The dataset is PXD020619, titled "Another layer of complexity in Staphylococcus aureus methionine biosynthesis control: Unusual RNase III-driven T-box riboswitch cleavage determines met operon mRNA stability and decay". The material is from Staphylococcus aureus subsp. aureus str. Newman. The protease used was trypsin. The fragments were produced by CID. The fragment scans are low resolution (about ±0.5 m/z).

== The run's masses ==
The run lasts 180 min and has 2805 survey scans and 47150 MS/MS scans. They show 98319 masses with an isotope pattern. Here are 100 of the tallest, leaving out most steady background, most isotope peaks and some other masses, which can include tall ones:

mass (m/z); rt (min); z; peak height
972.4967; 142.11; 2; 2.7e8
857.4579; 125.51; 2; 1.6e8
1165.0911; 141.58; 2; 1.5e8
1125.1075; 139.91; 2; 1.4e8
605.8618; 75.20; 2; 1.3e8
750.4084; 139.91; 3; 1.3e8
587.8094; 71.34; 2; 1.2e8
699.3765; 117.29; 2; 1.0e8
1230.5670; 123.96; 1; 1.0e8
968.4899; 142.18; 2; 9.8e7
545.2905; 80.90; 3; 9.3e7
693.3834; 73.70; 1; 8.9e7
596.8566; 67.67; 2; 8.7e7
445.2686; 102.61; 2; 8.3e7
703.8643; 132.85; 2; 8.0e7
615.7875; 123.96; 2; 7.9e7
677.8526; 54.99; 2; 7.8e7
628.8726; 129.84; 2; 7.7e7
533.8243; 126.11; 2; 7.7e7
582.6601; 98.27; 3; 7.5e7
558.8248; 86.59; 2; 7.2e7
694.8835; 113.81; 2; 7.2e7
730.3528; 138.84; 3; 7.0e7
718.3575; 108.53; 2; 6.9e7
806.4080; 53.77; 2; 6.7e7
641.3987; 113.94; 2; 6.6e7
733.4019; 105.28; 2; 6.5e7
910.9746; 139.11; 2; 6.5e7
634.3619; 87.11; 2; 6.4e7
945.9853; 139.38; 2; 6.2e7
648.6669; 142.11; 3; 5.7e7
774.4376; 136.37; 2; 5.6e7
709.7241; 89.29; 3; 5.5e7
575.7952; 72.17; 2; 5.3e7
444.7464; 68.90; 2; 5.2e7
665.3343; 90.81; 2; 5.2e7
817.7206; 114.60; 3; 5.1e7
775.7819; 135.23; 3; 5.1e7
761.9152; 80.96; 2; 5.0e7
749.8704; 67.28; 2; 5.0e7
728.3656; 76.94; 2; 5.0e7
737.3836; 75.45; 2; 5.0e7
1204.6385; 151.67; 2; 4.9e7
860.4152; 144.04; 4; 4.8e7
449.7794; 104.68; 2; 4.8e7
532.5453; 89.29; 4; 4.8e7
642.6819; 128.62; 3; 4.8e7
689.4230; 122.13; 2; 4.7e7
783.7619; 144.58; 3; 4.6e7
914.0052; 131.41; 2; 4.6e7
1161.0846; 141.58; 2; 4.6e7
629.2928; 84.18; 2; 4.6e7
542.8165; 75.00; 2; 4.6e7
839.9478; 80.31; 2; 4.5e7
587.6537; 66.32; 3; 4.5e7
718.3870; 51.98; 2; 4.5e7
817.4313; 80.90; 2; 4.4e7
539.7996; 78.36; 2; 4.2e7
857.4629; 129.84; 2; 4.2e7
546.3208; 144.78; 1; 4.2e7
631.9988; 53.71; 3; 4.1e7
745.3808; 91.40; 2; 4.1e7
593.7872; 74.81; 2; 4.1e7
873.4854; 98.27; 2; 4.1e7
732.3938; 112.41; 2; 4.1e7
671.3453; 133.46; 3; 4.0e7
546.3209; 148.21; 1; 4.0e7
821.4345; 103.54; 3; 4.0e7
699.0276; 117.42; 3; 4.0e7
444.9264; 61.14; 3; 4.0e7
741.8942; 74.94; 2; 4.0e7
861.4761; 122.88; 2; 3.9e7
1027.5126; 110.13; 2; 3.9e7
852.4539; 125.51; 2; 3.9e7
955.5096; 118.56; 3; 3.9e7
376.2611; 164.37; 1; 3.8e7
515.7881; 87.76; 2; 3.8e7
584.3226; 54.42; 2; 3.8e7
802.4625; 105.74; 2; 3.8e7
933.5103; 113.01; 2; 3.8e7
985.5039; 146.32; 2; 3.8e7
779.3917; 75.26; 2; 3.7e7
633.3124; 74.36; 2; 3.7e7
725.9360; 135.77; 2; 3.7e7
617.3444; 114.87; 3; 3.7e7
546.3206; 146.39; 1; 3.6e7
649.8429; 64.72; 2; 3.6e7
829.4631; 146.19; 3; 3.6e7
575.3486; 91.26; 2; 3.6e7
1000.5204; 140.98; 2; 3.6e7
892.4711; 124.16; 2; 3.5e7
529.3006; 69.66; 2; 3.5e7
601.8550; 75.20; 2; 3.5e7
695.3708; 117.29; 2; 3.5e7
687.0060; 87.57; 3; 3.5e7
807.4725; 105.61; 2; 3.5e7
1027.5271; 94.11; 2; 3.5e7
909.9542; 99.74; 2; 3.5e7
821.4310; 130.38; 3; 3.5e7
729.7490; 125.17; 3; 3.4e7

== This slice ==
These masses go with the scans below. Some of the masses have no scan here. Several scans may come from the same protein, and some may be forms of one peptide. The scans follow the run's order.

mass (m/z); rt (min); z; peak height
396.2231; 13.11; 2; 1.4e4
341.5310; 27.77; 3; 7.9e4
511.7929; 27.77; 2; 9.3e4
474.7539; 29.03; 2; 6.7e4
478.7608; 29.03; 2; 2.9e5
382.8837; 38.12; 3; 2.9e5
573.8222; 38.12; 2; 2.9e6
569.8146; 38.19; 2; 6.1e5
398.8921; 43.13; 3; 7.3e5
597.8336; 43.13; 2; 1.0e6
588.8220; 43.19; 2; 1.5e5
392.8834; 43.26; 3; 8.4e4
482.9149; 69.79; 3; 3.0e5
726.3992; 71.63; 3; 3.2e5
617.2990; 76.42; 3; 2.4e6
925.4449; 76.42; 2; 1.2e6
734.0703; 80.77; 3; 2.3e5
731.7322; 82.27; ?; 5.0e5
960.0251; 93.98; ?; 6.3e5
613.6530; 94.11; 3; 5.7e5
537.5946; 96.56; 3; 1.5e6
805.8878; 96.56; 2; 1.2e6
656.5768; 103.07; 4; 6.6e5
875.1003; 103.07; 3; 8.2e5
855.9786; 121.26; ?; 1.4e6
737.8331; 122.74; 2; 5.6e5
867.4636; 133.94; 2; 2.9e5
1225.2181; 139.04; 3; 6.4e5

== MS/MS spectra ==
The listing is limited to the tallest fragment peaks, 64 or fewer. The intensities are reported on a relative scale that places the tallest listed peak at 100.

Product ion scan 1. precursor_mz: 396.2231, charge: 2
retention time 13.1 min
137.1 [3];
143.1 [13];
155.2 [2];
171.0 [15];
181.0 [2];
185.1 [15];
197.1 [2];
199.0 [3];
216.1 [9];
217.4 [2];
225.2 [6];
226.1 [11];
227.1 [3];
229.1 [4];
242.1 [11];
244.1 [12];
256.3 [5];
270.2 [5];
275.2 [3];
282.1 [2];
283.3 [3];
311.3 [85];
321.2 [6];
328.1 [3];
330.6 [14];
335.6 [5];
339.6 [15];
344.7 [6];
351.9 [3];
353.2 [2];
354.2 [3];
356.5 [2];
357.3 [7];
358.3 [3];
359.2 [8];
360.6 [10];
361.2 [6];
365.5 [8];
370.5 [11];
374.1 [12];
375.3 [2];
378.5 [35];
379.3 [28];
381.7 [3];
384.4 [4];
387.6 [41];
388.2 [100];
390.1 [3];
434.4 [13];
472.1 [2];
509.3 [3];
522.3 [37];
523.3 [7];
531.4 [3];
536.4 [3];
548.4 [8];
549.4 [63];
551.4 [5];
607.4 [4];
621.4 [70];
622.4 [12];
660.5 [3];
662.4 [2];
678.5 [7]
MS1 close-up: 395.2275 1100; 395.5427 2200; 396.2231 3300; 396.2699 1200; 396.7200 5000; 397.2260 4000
Match: AVVEHAR[+10.0083]
How sure: probable, 95%
From: Acetyltransferase, GNAT family protein (NWMN_2419, A0A0H3KAG0)
Peaks accounted for: 143.1 a2; 171.0 b2; 185.1 y1; 242.1 a3; 256.3 y2; 270.2 b3; 311.3 y5^2+; 387.6 precursor-H2O^2+; 522.3 y4; 523.3 y4 M+1; 536.4 b5; 607.4 b6; 621.4 y5; 622.4 y5 M+1

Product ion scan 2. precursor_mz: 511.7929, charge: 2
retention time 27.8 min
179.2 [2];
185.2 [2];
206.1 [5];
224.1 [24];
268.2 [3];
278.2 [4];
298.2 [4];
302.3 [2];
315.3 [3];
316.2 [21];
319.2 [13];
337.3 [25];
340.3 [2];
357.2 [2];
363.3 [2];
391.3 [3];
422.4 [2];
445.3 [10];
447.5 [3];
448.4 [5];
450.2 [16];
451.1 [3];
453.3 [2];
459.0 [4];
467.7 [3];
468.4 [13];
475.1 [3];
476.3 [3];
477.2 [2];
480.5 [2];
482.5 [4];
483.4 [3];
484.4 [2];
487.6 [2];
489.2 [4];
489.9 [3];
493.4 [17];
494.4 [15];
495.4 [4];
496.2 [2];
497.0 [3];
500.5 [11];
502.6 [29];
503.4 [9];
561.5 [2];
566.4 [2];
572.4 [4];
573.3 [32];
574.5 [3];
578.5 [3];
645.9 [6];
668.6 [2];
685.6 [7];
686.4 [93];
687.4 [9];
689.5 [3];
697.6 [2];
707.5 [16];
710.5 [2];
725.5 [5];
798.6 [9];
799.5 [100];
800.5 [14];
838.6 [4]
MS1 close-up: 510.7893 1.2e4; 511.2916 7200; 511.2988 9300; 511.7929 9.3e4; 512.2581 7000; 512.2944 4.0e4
Match: SK[+8.0142]IIQEMR[+10.0083]
How sure: confident, 99%
From: Lysine--tRNA ligase (lysS, P67609)
Peaks accounted for: 185.2 y1; 206.1 b2-H2O; 224.1 b2; 298.2 y2-H2O; 316.2 y2; 319.2 b3-H2O; 337.3 b3; 422.4 a4; 445.3 y3; 450.2 b4; 451.1 b4 M+1; 468.4 y7^2+; 573.3 y4; 574.5 y4 M+1; 578.5 b5; 686.4 y5; 687.4 y5 M+1; 689.5 b6-H2O; 707.5 b6; 799.5 y6; 800.5 y6 M+1; 838.6 b7

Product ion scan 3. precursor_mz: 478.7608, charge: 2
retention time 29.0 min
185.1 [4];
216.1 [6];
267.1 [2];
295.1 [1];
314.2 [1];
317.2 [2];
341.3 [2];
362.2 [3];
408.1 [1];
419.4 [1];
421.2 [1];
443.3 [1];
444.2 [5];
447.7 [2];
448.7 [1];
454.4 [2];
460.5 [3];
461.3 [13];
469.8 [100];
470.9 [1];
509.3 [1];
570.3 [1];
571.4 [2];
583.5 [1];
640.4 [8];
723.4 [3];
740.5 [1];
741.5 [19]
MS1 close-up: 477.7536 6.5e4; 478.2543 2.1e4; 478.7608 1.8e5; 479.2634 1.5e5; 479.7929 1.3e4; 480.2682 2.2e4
Match: TNTGELSVK[+8.0142]
How sure: confident, 99%
From: Lysine--tRNA ligase (lysS, P67609)
Peaks accounted for: 216.1 b2; 341.3 y3; 454.4 y4; 469.8 precursor-H2O^2+; 640.4 y6; 723.4 y7-H2O; 741.5 y7

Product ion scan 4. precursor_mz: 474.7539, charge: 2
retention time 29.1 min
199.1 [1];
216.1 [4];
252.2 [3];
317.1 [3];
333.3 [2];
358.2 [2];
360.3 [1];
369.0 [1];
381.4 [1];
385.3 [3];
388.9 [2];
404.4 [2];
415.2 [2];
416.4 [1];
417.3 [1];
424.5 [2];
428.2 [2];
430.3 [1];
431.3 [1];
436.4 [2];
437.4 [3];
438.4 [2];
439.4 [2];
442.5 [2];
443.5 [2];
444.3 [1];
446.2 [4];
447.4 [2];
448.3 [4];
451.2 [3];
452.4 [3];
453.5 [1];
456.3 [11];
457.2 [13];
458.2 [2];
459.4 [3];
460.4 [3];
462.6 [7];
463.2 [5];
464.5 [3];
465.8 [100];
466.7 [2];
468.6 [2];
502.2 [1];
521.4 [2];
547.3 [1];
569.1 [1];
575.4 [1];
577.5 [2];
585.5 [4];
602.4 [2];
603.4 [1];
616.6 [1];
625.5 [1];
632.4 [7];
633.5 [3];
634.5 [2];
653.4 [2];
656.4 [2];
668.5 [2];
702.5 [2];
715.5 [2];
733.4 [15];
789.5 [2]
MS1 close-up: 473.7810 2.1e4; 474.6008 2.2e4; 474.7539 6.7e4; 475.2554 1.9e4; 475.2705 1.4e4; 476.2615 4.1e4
Relative to scan 3, this peptide measures about 8.01 Da lighter. The peaks in common include that scan's b2. Shifted by that mass: scan 3's y4 to 446.2, y6 to 632.4, y7 to 733.4.
Match: TNTGELSVK
How sure: confident, 99%
From: Lysine--tRNA ligase (lysS, P67609)
Peaks accounted for: 216.1 b2; 317.1 b3; 446.2 y4; 465.8 precursor-H2O^2+; 632.4 y6; 633.5 y6 M+1; 733.4 y7

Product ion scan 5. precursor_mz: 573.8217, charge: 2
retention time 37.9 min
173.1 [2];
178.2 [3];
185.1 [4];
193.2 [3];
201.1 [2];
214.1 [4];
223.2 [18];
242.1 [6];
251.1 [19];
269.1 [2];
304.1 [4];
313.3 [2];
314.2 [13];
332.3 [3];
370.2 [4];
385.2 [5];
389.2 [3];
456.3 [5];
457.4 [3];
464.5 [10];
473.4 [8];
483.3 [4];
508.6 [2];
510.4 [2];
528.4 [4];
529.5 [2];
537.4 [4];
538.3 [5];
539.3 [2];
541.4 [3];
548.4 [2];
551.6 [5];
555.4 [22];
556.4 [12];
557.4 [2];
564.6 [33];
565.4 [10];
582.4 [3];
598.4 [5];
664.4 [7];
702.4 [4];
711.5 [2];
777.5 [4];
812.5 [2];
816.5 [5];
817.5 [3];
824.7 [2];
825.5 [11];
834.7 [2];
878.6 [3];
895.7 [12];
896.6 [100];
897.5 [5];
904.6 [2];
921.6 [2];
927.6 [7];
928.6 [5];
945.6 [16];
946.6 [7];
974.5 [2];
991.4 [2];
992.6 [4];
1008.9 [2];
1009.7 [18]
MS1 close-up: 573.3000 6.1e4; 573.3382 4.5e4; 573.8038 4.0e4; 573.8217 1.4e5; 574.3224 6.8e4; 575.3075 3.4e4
Match: HIANEVLGSAK[+8.0142]
How sure: confident, 99%
From: Lysine--tRNA ligase (lysS, P67609)
Peaks accounted for: 223.2 a2; 251.1 b2; 313.3 y3; 370.2 y4; 483.3 y5; 548.4 b5-NH3; 564.6 precursor-H2O^2+; 582.4 y6; 664.4 b6; 711.5 y7; 777.5 b7; 816.5 b8-H2O; 825.5 y8; 878.6 y9-H2O; 896.6 y9; 897.5 y9 M+1; 921.6 b9; 1009.7 y10

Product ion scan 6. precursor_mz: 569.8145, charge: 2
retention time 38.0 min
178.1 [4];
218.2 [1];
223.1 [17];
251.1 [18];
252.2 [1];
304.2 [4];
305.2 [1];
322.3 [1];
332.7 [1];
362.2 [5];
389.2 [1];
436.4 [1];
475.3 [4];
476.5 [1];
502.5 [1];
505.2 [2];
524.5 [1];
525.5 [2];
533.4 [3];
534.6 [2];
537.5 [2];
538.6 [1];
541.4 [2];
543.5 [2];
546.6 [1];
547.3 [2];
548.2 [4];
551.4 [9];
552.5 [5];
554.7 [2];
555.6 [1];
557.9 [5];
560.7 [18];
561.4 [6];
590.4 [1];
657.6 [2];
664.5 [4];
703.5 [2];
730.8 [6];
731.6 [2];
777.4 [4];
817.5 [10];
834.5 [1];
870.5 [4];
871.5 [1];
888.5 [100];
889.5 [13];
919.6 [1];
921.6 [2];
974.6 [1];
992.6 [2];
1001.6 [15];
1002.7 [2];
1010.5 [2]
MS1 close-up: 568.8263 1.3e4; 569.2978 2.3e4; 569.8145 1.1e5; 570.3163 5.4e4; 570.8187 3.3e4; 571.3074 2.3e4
Compared with scan 5, the neutral mass is about 8.01 Da lighter. Recurring here: that scan's b2, b6, b7 and b9. Shifted by that mass: scan 5's y4 to 362.2, y5 to 475.3, y8 to 817.5, y9 to 888.5, y10 to 1001.6.
Match: HIANEVLGSAK
How sure: confident, 99%
From: Lysine--tRNA ligase (lysS, P67609)
Peaks accounted for: 223.1 a2; 251.1 b2; 304.2 b3-H2O; 362.2 y4; 475.3 y5; 476.5 y5 M+1; 548.2 b5-NH3; 560.7 precursor-H2O^2+; 664.5 b6; 777.4 b7; 817.5 y8; 870.5 y9-H2O; 888.5 y9; 889.5 y9 M+1; 921.6 b9; 992.6 b10; 1001.6 y10; 1002.7 y10 M+1

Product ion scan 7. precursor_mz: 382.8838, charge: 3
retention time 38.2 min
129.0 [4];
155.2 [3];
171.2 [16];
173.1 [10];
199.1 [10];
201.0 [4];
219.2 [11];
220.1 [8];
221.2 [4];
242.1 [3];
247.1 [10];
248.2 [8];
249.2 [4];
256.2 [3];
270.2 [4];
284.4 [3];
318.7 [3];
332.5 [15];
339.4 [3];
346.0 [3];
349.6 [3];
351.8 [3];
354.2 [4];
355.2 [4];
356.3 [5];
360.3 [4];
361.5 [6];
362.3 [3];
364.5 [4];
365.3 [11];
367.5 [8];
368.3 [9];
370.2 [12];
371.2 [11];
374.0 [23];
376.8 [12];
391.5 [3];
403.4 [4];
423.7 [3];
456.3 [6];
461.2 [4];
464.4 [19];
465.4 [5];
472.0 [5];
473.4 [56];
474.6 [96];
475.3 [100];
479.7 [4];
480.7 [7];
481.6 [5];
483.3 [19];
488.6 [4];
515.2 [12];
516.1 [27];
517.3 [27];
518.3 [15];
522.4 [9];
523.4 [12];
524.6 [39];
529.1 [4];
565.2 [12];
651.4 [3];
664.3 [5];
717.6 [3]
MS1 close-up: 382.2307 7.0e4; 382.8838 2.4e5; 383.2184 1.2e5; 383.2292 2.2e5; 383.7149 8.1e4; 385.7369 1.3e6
Match: HIANEVLGSAK[+8.0142]
How sure: unlikely, 30%
From: Lysine--tRNA ligase (lysS, P67609), if the peptide is right
Peaks accounted for: 155.2 y1; 332.5 b6^2+; 356.3 y7^2+; 370.2 y4; 461.2 b9^2+; 483.3 y5; 565.2 b5; 664.3 b6

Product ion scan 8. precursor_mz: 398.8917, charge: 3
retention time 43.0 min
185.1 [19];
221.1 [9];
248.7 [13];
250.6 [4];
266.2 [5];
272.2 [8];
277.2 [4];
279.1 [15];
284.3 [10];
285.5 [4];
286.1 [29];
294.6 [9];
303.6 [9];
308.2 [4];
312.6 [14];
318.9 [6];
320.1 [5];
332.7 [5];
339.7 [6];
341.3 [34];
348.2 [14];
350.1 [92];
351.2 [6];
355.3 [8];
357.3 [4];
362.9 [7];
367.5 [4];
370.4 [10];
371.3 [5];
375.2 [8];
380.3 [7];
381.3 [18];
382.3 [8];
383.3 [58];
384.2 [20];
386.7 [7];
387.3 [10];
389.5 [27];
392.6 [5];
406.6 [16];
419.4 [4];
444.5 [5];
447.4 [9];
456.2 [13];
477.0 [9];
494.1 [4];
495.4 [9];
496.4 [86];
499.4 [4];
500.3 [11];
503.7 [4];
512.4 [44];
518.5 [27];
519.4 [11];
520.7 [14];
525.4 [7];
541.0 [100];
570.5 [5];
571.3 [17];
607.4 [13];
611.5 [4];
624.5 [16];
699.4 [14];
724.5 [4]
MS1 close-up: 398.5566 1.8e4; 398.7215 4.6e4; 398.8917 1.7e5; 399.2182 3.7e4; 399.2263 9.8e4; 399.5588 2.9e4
Match: GR[+10.0083]FEAQLVEK[+8.0142]
How sure: confident, 99%
From: Lysine--tRNA ligase (lysS, P67609)
Peaks accounted for: 248.7 y4^2+; 266.2 y2-H2O; 284.3 y2; 286.1 b5^2+; 312.6 y5^2+; 341.3 b6-H2O^2+; 350.1 b6^2+; 383.3 y3; 384.2 y3 M+1; 447.4 b8-H2O^2+; 496.4 y4; 500.3 b4; 520.7 b9^2+; 571.3 b5; 607.4 y5-NH3; 624.5 y5; 699.4 b6

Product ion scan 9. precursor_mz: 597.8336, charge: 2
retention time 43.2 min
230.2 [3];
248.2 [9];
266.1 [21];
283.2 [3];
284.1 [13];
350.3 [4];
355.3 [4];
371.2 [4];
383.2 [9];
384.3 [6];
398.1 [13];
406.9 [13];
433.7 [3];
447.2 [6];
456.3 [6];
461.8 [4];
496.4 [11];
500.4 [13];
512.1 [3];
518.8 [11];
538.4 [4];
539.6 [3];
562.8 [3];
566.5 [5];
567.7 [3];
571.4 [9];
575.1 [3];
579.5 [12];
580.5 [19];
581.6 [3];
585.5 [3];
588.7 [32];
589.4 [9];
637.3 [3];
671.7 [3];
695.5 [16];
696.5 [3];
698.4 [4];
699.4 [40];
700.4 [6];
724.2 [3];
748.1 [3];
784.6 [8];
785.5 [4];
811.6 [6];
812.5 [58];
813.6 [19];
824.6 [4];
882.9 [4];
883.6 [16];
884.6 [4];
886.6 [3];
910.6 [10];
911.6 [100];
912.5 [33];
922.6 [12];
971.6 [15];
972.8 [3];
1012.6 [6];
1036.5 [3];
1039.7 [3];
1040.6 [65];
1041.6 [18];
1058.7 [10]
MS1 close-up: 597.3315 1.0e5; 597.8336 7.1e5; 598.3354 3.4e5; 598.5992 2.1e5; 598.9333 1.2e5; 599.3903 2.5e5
The same neutral mass as scan 8, in a different charge state and at about the same time. Shared peaks include that scan's b4, b5, b6, y2, y3 and y4.
Match: GR[+10.0083]FEAQLVEK[+8.0142]
How sure: confident, 99%
From: Lysine--tRNA ligase (lysS, P67609)
Peaks accounted for: 266.1 y2-H2O; 284.1 y2; 371.2 b3; 383.2 y3; 406.9 b7^2+; 496.4 y4; 500.4 b4; 571.4 b5; 588.7 precursor-H2O^2+; 695.5 y6; 696.5 y6 M+1; 699.4 b6; 700.4 b6 M+1; 812.5 b7; 813.6 b7 M+1; 824.6 y7; 883.6 a8; 911.6 b8; 912.5 b8 M+1; 971.6 y8; 972.8 y8 M+1; 1012.6 a9; 1040.6 b9; 1041.6 b9 M+1

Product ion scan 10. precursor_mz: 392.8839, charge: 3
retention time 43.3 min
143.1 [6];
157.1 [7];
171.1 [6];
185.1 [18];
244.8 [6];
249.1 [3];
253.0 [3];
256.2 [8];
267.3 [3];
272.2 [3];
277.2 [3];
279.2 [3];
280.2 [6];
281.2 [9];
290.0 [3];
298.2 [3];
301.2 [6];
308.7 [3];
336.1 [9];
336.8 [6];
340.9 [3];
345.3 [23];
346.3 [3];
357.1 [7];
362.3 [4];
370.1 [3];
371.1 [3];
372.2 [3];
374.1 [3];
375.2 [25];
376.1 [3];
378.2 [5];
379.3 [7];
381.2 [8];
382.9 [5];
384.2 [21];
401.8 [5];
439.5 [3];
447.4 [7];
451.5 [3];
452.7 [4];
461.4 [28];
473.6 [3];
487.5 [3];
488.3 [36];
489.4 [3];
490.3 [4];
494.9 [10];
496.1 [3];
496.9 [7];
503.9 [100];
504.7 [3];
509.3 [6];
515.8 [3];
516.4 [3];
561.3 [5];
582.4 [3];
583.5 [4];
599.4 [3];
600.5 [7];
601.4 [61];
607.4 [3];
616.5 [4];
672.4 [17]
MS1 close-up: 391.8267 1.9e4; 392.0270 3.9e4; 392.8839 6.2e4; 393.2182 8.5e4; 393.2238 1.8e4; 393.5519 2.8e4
Match: GRFEAQLVEK
How sure: confident, 98%
From: Lysine--tRNA ligase (lysS, P67609)
Peaks accounted for: 281.2 b5^2+; 336.1 b6-H2O^2+ or y6-NH3^2+; 345.3 b6^2+; 375.2 y3; 376.1 y3 M+1; 488.3 y4; 489.4 y4 M+1; 490.3 b4; 561.3 b5; 616.5 y5; 672.4 b6-NH3

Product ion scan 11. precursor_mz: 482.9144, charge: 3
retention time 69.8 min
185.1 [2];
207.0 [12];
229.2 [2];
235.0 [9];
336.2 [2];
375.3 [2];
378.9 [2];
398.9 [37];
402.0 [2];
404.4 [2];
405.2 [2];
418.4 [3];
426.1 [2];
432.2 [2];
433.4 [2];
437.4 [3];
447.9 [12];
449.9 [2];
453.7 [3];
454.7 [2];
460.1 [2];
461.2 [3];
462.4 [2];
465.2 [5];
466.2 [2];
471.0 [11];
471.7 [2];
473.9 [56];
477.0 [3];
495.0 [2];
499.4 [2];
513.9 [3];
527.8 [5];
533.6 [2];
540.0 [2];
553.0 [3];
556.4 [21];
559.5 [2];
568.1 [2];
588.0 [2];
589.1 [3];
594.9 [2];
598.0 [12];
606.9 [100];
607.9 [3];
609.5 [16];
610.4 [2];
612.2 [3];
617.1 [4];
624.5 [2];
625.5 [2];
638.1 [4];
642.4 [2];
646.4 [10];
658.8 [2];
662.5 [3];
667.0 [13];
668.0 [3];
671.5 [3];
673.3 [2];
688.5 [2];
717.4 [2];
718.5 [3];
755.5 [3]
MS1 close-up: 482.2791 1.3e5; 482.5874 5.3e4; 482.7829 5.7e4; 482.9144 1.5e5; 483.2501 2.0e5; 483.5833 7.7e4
Match: SFTGGVAAMHLGYK[+8.0142]
How sure: confident, 99%
From: Demethylmenaquinone methyltransferase (menG, A6QH20)
Peaks accounted for: 207.0 a2; 235.0 b2; 336.2 b3; 449.9 y8^2+; 499.4 y9^2+; 556.4 y11^2+ or b12-H2O^2+; 598.0 y12-H2O^2+; 606.9 y12^2+

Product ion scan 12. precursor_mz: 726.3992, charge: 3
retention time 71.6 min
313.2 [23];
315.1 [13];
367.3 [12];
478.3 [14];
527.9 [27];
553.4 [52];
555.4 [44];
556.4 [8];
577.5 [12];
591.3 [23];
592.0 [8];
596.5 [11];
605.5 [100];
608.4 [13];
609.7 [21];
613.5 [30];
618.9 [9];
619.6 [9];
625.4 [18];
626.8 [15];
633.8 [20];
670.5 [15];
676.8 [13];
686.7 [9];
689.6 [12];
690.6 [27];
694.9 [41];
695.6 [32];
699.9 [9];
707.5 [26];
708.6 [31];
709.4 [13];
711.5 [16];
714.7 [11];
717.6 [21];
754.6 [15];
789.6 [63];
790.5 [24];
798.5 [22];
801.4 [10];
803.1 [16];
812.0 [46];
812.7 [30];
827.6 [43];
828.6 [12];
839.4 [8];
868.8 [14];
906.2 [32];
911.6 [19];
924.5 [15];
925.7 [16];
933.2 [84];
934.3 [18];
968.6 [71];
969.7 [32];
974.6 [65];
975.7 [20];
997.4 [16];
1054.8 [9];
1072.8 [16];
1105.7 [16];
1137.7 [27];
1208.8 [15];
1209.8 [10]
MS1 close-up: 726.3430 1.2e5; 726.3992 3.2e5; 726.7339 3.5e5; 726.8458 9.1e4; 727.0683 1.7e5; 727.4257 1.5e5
Match: SLR[+10.0083]PLPDK[+8.0142]FHGLQDIEQR[+10.0083]
How sure: confident, 99%
From: Lysine--tRNA ligase (lysS, P67609)
Peaks accounted for: 313.2 y2; 367.3 b3; 527.9 b9-H2O^2+; 553.4 y9^2+; 555.4 y4; 556.4 y4 M+1; 577.5 b5; 596.5 b10-H2O^2+; 605.5 b10^2+; 626.8 y10^2+; 670.5 y5; 690.6 b12^2+; 694.9 y11^2+; 754.6 b13^2+; 789.6 b7; 790.5 b7 M+1; 798.5 y6; 803.1 b14-H2O^2+; 812.0 b14^2+; 868.8 b15^2+; 906.2 y15^2+; 911.6 y7; 925.7 b8; 933.2 b16^2+; 968.6 y8; 969.7 y8 M+1; 997.4 b17^2+; 1072.8 b9; 1105.7 y9

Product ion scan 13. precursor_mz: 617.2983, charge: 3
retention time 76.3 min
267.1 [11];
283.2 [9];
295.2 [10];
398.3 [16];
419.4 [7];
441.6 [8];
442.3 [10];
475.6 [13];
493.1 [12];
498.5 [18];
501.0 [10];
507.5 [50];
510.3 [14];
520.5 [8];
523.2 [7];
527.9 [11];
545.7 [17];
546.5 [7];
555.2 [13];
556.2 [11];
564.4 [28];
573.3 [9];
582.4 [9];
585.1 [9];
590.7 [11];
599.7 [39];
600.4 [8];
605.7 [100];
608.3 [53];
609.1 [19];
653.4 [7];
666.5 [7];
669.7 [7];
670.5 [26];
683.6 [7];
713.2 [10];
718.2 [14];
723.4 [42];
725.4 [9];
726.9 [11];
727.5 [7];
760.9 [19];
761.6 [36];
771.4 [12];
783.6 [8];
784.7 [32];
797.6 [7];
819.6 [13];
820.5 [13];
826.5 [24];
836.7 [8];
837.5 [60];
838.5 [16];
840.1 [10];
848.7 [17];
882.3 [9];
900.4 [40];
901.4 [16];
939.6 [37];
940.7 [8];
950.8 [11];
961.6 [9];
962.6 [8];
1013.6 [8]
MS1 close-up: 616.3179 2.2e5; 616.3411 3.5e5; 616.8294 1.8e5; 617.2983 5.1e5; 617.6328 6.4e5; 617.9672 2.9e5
Match: EHANAFTELNDPIDQK[+8.0142]
How sure: confident, 99%
From: Lysine--tRNA ligase (lysS, P67609)
Peaks accounted for: 267.1 b2; 283.2 y2; 398.3 y3; 419.4 y7^2+; 507.5 b9^2+; 523.2 b5; 564.4 b10^2+; 608.3 y5; 609.1 y5 M+1; 653.4 b6-NH3; 670.5 b12^2+ or b6; 723.4 y6; 726.9 b13^2+; 771.4 b7; 783.6 y14-H2O^2+; 784.7 b14^2+; 837.5 y7; 838.5 y7 M+1; 848.7 b15^2+; 900.4 b8; 901.4 b8 M+1; 1013.6 b9

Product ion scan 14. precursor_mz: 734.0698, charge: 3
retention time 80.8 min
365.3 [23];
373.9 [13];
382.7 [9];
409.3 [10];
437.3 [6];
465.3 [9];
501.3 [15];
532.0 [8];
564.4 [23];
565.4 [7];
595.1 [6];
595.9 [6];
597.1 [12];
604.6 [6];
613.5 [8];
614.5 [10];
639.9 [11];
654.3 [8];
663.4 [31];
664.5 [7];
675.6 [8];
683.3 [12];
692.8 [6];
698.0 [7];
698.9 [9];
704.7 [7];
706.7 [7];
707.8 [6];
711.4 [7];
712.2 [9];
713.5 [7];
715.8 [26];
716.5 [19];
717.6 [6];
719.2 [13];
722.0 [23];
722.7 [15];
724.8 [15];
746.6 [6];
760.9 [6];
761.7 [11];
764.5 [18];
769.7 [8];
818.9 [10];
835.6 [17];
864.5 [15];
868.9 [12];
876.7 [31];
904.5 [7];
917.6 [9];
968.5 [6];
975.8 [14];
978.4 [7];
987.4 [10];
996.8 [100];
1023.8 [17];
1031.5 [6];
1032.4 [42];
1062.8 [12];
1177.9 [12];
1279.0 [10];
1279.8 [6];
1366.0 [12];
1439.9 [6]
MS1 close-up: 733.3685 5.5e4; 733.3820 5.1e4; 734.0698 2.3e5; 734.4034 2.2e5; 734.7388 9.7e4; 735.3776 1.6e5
Match: HAGAQVVTASTDSVDFLK[+8.0142]PIK[+8.0142]
How sure: confident, 99%
From: Thioesterase superfamily protein (NWMN_1816, A0A0H3K973)
Peaks accounted for: 365.3 y3; 382.7 b8^2+; 437.3 a5; 465.3 b5; 501.3 y4; 532.0 y9^2+; 564.4 b6; 565.4 b6 M+1; 604.6 b13-H2O^2+; 613.5 b13^2+; 614.5 y5; 719.2 y13^2+; 746.6 b8-H2O; 761.7 y6; 764.5 b8; 769.7 y14^2+; 818.9 y15^2+; 835.6 b9; 868.9 y16^2+; 876.7 y7; 904.5 b10-H2O; 968.5 y18^2+; 975.8 y8; 996.8 y19^2+; 1023.8 b20^2+ or b11; 1032.4 y20^2+; 1062.8 y9; 1177.9 y10; 1279.0 y11; 1366.0 y12; 1439.9 b15

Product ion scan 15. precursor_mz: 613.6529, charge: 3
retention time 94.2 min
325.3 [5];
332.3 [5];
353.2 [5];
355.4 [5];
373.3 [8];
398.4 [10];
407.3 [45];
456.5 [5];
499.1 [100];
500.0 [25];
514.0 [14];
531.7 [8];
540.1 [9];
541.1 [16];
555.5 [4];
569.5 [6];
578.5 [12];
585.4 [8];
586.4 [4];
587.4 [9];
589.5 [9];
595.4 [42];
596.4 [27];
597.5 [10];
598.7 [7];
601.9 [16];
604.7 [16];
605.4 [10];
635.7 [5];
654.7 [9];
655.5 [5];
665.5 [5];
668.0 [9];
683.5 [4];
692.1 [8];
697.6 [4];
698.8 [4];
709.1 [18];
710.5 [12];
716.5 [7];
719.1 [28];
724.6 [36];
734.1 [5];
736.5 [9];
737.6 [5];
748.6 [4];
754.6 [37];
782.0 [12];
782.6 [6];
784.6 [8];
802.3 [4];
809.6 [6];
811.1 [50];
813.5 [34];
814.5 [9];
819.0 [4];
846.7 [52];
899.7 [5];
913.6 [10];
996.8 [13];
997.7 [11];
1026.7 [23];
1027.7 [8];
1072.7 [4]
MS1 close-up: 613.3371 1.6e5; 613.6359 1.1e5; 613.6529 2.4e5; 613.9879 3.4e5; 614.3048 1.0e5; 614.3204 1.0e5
Match: FALAQMDK[+8.0142]LPEDVTSR[+10.0083]
How sure: confident, 99%
From: Uncharacterized protein (NWMN_0882, A0A0H3KBW6)
Peaks accounted for: 332.3 b3; 373.3 y3; 407.3 y7^2+; 514.0 b9^2+; 587.4 y5; 589.5 y10^2+; 654.7 y11^2+; 716.5 y6; 719.1 y12^2+; 734.1 b13^2+; 754.6 y13^2+; 784.6 b14^2+; 811.1 y14^2+; 813.5 y7; 814.5 y7 M+1; 846.7 y15^2+; 913.6 b8; 1026.7 b9; 1027.7 b9 M+1

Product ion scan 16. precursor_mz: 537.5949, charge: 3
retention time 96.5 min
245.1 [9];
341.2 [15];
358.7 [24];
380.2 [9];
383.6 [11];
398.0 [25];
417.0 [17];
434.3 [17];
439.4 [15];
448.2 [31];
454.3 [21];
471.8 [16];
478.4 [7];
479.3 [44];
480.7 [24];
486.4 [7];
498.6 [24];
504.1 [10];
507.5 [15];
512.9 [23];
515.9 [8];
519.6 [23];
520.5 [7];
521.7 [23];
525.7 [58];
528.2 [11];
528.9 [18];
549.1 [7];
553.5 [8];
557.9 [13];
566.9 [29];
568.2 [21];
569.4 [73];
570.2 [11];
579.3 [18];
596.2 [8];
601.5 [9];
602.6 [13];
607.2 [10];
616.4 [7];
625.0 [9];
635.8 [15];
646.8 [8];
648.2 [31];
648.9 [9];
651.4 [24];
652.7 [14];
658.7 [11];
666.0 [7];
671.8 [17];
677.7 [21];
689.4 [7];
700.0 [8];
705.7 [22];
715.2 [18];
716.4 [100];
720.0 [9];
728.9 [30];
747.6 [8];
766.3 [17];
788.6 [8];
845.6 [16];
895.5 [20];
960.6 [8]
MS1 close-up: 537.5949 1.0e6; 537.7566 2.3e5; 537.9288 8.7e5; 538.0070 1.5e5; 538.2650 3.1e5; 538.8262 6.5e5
Match: K[+8.0142]DQVGDDEFDLWK[+8.0142]
How sure: confident, 99%
From: Lysine--tRNA ligase (lysS, P67609)
Peaks accounted for: 341.2 y2; 358.7 y5^2+; 380.2 b3; 439.4 b8-H2O^2+; 448.2 b8^2+; 454.3 y3; 479.3 b4; 480.7 y7^2+; 512.9 b9-H2O^2+; 566.9 y9^2+; 569.4 y4; 570.2 y4 M+1; 579.3 b10^2+; 616.4 y10^2+; 635.8 b11^2+; 651.4 b6; 716.4 y5; 720.0 b12-H2O^2+; 728.9 b12^2+; 845.6 y6; 895.5 b8; 960.6 y7

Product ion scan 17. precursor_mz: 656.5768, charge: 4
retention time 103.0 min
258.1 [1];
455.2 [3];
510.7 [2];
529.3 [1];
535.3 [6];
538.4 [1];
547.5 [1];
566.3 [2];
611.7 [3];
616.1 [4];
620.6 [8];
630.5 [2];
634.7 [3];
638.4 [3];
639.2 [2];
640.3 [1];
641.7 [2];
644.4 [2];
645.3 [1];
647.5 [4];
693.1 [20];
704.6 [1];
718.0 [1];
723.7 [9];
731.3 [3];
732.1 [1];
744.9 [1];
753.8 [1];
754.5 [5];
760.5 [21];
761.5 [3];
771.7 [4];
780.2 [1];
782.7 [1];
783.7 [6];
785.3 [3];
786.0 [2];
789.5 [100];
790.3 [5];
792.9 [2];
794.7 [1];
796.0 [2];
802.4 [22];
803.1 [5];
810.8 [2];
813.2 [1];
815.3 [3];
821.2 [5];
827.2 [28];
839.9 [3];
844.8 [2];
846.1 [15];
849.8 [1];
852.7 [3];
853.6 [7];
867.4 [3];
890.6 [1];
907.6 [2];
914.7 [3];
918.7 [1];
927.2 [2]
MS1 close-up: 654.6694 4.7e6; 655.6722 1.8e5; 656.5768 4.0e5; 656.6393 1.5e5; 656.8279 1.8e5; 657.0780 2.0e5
Match: SGLSSDLK[+8.0142]EEWDQYSK[+8.0142]EELVEK[+8.0142]
How sure: confident, 99%
From: Lysine--tRNA ligase (lysS, P67609)
Peaks accounted for: 754.5 y6; 760.5 y18^3+; 785.3 y12^2+; 789.5 y19^3+; 827.2 y20^3+; 846.1 y21^3+; 867.4 b15^2+; 914.7 y14^2+

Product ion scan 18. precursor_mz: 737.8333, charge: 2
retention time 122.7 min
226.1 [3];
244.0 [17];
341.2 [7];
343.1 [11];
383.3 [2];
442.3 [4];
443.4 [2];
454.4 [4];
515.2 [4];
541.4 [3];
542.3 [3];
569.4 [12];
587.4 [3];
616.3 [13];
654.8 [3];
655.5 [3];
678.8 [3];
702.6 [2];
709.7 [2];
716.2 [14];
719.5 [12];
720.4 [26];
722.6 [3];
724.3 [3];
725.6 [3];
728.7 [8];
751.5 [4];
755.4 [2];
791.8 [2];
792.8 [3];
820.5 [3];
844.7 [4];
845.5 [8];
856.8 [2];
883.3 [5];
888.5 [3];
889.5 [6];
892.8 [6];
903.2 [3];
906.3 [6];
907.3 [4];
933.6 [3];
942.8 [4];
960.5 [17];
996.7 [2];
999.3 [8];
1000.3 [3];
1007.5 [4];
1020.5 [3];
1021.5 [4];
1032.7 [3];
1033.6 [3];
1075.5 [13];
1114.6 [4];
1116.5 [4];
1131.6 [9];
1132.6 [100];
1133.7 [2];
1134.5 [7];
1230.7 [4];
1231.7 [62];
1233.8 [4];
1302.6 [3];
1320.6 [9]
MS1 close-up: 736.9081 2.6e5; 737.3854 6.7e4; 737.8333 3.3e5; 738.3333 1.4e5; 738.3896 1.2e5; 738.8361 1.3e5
Compared with scan 16, the neutral mass is about 136.11 Da lighter. Recurring here: that scan's y2, y3, y4, y5, y6, y7 and y10^2+. Moved by the same mass: that scan's b3 to 244.0 (b2 here), b4 to 343.1 (b3 here), b6 to 515.2 (b5 here).
Match: DQVGDDEFDLWK[+8.0142]
How sure: confident, 99%
From: Lysine--tRNA ligase (lysS, P67609)
Peaks accounted for: 226.1 b2-H2O; 244.0 b2; 341.2 y2; 343.1 b3; 383.3 b4-NH3; 454.4 y3; 515.2 b5; 569.4 y4; 616.3 y10^2+; 716.2 y5; 845.5 y6; 888.5 b8-H2O; 906.3 b8; 907.3 b8 M+1; 960.5 y7; 1021.5 b9; 1075.5 y8; 1114.6 y9-H2O; 1116.5 b10-H2O; 1132.6 y9; 1133.7 y9 M+1; 1134.5 b10; 1231.7 y10; 1302.6 b11-H2O; 1320.6 b11

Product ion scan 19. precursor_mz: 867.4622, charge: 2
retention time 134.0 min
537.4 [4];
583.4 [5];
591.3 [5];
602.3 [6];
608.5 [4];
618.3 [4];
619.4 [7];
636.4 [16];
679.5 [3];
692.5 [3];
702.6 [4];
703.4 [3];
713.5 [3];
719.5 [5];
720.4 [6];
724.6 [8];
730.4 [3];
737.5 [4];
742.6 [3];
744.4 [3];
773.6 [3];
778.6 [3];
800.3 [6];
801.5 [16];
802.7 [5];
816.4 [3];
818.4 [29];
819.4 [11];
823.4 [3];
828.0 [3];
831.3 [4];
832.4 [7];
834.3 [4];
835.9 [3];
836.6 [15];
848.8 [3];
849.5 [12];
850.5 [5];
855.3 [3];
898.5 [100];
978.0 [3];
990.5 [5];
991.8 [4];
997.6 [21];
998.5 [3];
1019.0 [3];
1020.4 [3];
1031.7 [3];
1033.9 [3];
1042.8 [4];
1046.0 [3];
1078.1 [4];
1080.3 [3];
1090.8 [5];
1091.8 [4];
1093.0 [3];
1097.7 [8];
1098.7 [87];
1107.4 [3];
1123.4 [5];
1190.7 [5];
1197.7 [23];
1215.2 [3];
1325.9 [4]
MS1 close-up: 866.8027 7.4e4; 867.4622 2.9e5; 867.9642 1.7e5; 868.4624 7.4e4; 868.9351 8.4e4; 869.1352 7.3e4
Match: FFNQVTVPAFWEIK[+8.0142]
How sure: confident, 99%
From: UDP-N-acetylglucosamine--peptide N-acetylglucosaminyltransferase stabilizing protein GtfB (gtfB, A0A0H3KFC6)
Peaks accounted for: 537.4 b4; 583.4 y4; 618.3 b5-H2O; 636.4 b5; 713.5 y5-NH3; 719.5 b6-H2O; 730.4 y5; 737.5 b6; 801.5 y6; 802.7 y6 M+1; 818.4 b7-H2O; 836.6 b7; 898.5 y7; 997.6 y8; 998.5 y8 M+1; 1098.7 y9; 1197.7 y10; 1325.9 y11

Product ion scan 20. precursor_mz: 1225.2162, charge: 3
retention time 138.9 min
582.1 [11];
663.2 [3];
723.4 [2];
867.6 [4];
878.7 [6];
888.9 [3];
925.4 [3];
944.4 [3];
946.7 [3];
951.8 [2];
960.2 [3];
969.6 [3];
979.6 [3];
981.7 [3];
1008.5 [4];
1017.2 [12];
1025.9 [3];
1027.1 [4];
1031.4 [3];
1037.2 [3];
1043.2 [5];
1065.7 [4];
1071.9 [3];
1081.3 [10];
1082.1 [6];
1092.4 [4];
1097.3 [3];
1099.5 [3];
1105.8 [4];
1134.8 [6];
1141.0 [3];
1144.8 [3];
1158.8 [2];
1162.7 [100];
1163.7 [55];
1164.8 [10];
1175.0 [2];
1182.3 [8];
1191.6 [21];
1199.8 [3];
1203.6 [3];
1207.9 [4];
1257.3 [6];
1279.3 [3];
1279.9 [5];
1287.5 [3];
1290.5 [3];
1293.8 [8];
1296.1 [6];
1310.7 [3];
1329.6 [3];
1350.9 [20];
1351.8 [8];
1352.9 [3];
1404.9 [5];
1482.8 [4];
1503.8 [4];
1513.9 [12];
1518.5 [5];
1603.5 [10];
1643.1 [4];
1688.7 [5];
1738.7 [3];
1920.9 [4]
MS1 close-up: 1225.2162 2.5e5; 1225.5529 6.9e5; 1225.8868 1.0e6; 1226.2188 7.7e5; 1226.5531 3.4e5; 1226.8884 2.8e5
Match: AQGNDEAHEMDEDYIEALEYGMPPTGGLGIGIDR[+10.0083]
How sure: probable, 90%
From: Lysine--tRNA ligase (lysS, P67609)
Peaks accounted for: 582.1 y12^2+; 867.6 y9; 878.7 y17^2+; 1065.7 y11; 1081.3 b19^2+; 1162.7 y12; 1163.7 y12 M+1; 1293.8 y13; 1350.9 y14; 1351.8 y14 M+1; 1513.9 y15

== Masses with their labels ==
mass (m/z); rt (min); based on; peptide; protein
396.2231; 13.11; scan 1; AVVEHAR[+10.0083]; Acetyltransferase, GNAT family protein (A0A0H3KAG0)
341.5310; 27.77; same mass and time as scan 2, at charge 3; SK[+8.0142]IIQEMR[+10.0083]; lysS
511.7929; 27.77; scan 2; SK[+8.0142]IIQEMR[+10.0083]; lysS
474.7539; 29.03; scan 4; TNTGELSVK; lysS
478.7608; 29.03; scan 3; TNTGELSVK[+8.0142]; lysS
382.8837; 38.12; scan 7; HIANEVLGSAK[+8.0142] (only a guess); lysS, if the peptide is right
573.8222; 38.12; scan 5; HIANEVLGSAK[+8.0142]; lysS
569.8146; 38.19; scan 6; HIANEVLGSAK; lysS
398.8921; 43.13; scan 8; GR[+10.0083]FEAQLVEK[+8.0142]; lysS
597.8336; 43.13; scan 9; GR[+10.0083]FEAQLVEK[+8.0142]; lysS
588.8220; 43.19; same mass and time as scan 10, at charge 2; GRFEAQLVEK; lysS
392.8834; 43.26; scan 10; GRFEAQLVEK; lysS
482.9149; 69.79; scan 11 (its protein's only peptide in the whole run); SFTGGVAAMHLGYK[+8.0142]; menG (rests on one peptide)
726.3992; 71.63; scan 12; SLR[+10.0083]PLPDK[+8.0142]FHGLQDIEQR[+10.0083]; lysS
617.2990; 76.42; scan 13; EHANAFTELNDPIDQK[+8.0142]; lysS
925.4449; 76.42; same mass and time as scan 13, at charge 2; EHANAFTELNDPIDQK[+8.0142]; lysS
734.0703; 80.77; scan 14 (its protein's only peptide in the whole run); HAGAQVVTASTDSVDFLK[+8.0142]PIK[+8.0142]; Thioesterase superfamily protein (A0A0H3K973) (rests on one peptide)
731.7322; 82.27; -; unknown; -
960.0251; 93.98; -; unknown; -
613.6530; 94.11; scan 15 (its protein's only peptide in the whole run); FALAQMDK[+8.0142]LPEDVTSR[+10.0083]; Uncharacterized protein (A0A0H3KBW6) (rests on one peptide)
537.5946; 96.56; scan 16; K[+8.0142]DQVGDDEFDLWK[+8.0142]; lysS
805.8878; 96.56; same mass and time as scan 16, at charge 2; K[+8.0142]DQVGDDEFDLWK[+8.0142]; lysS
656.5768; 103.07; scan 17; SGLSSDLK[+8.0142]EEWDQYSK[+8.0142]EELVEK[+8.0142]; lysS
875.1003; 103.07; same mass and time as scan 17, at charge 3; SGLSSDLK[+8.0142]EEWDQYSK[+8.0142]EELVEK[+8.0142]; lysS
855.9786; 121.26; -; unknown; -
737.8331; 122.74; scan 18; DQVGDDEFDLWK[+8.0142]; lysS
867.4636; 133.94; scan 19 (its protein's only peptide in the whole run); FFNQVTVPAFWEIK[+8.0142]; gtfB (rests on one peptide)
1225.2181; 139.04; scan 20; AQGNDEAHEMDEDYIEALEYGMPPTGGLGIGIDR[+10.0083]; lysS

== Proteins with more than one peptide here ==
- Scans 2, 3, 4, 5, 6, 8, 9, 10, 12, 13, 16, 17, 18 and 20: 10 peptides of Lysine--tRNA ligase (lysS, P67609). These scans cover residues 34-55, 94-106, 123-131, 141-158, 180-187, 292-302 and 413-472 of its 495 residues. Scan 7 may belong here too.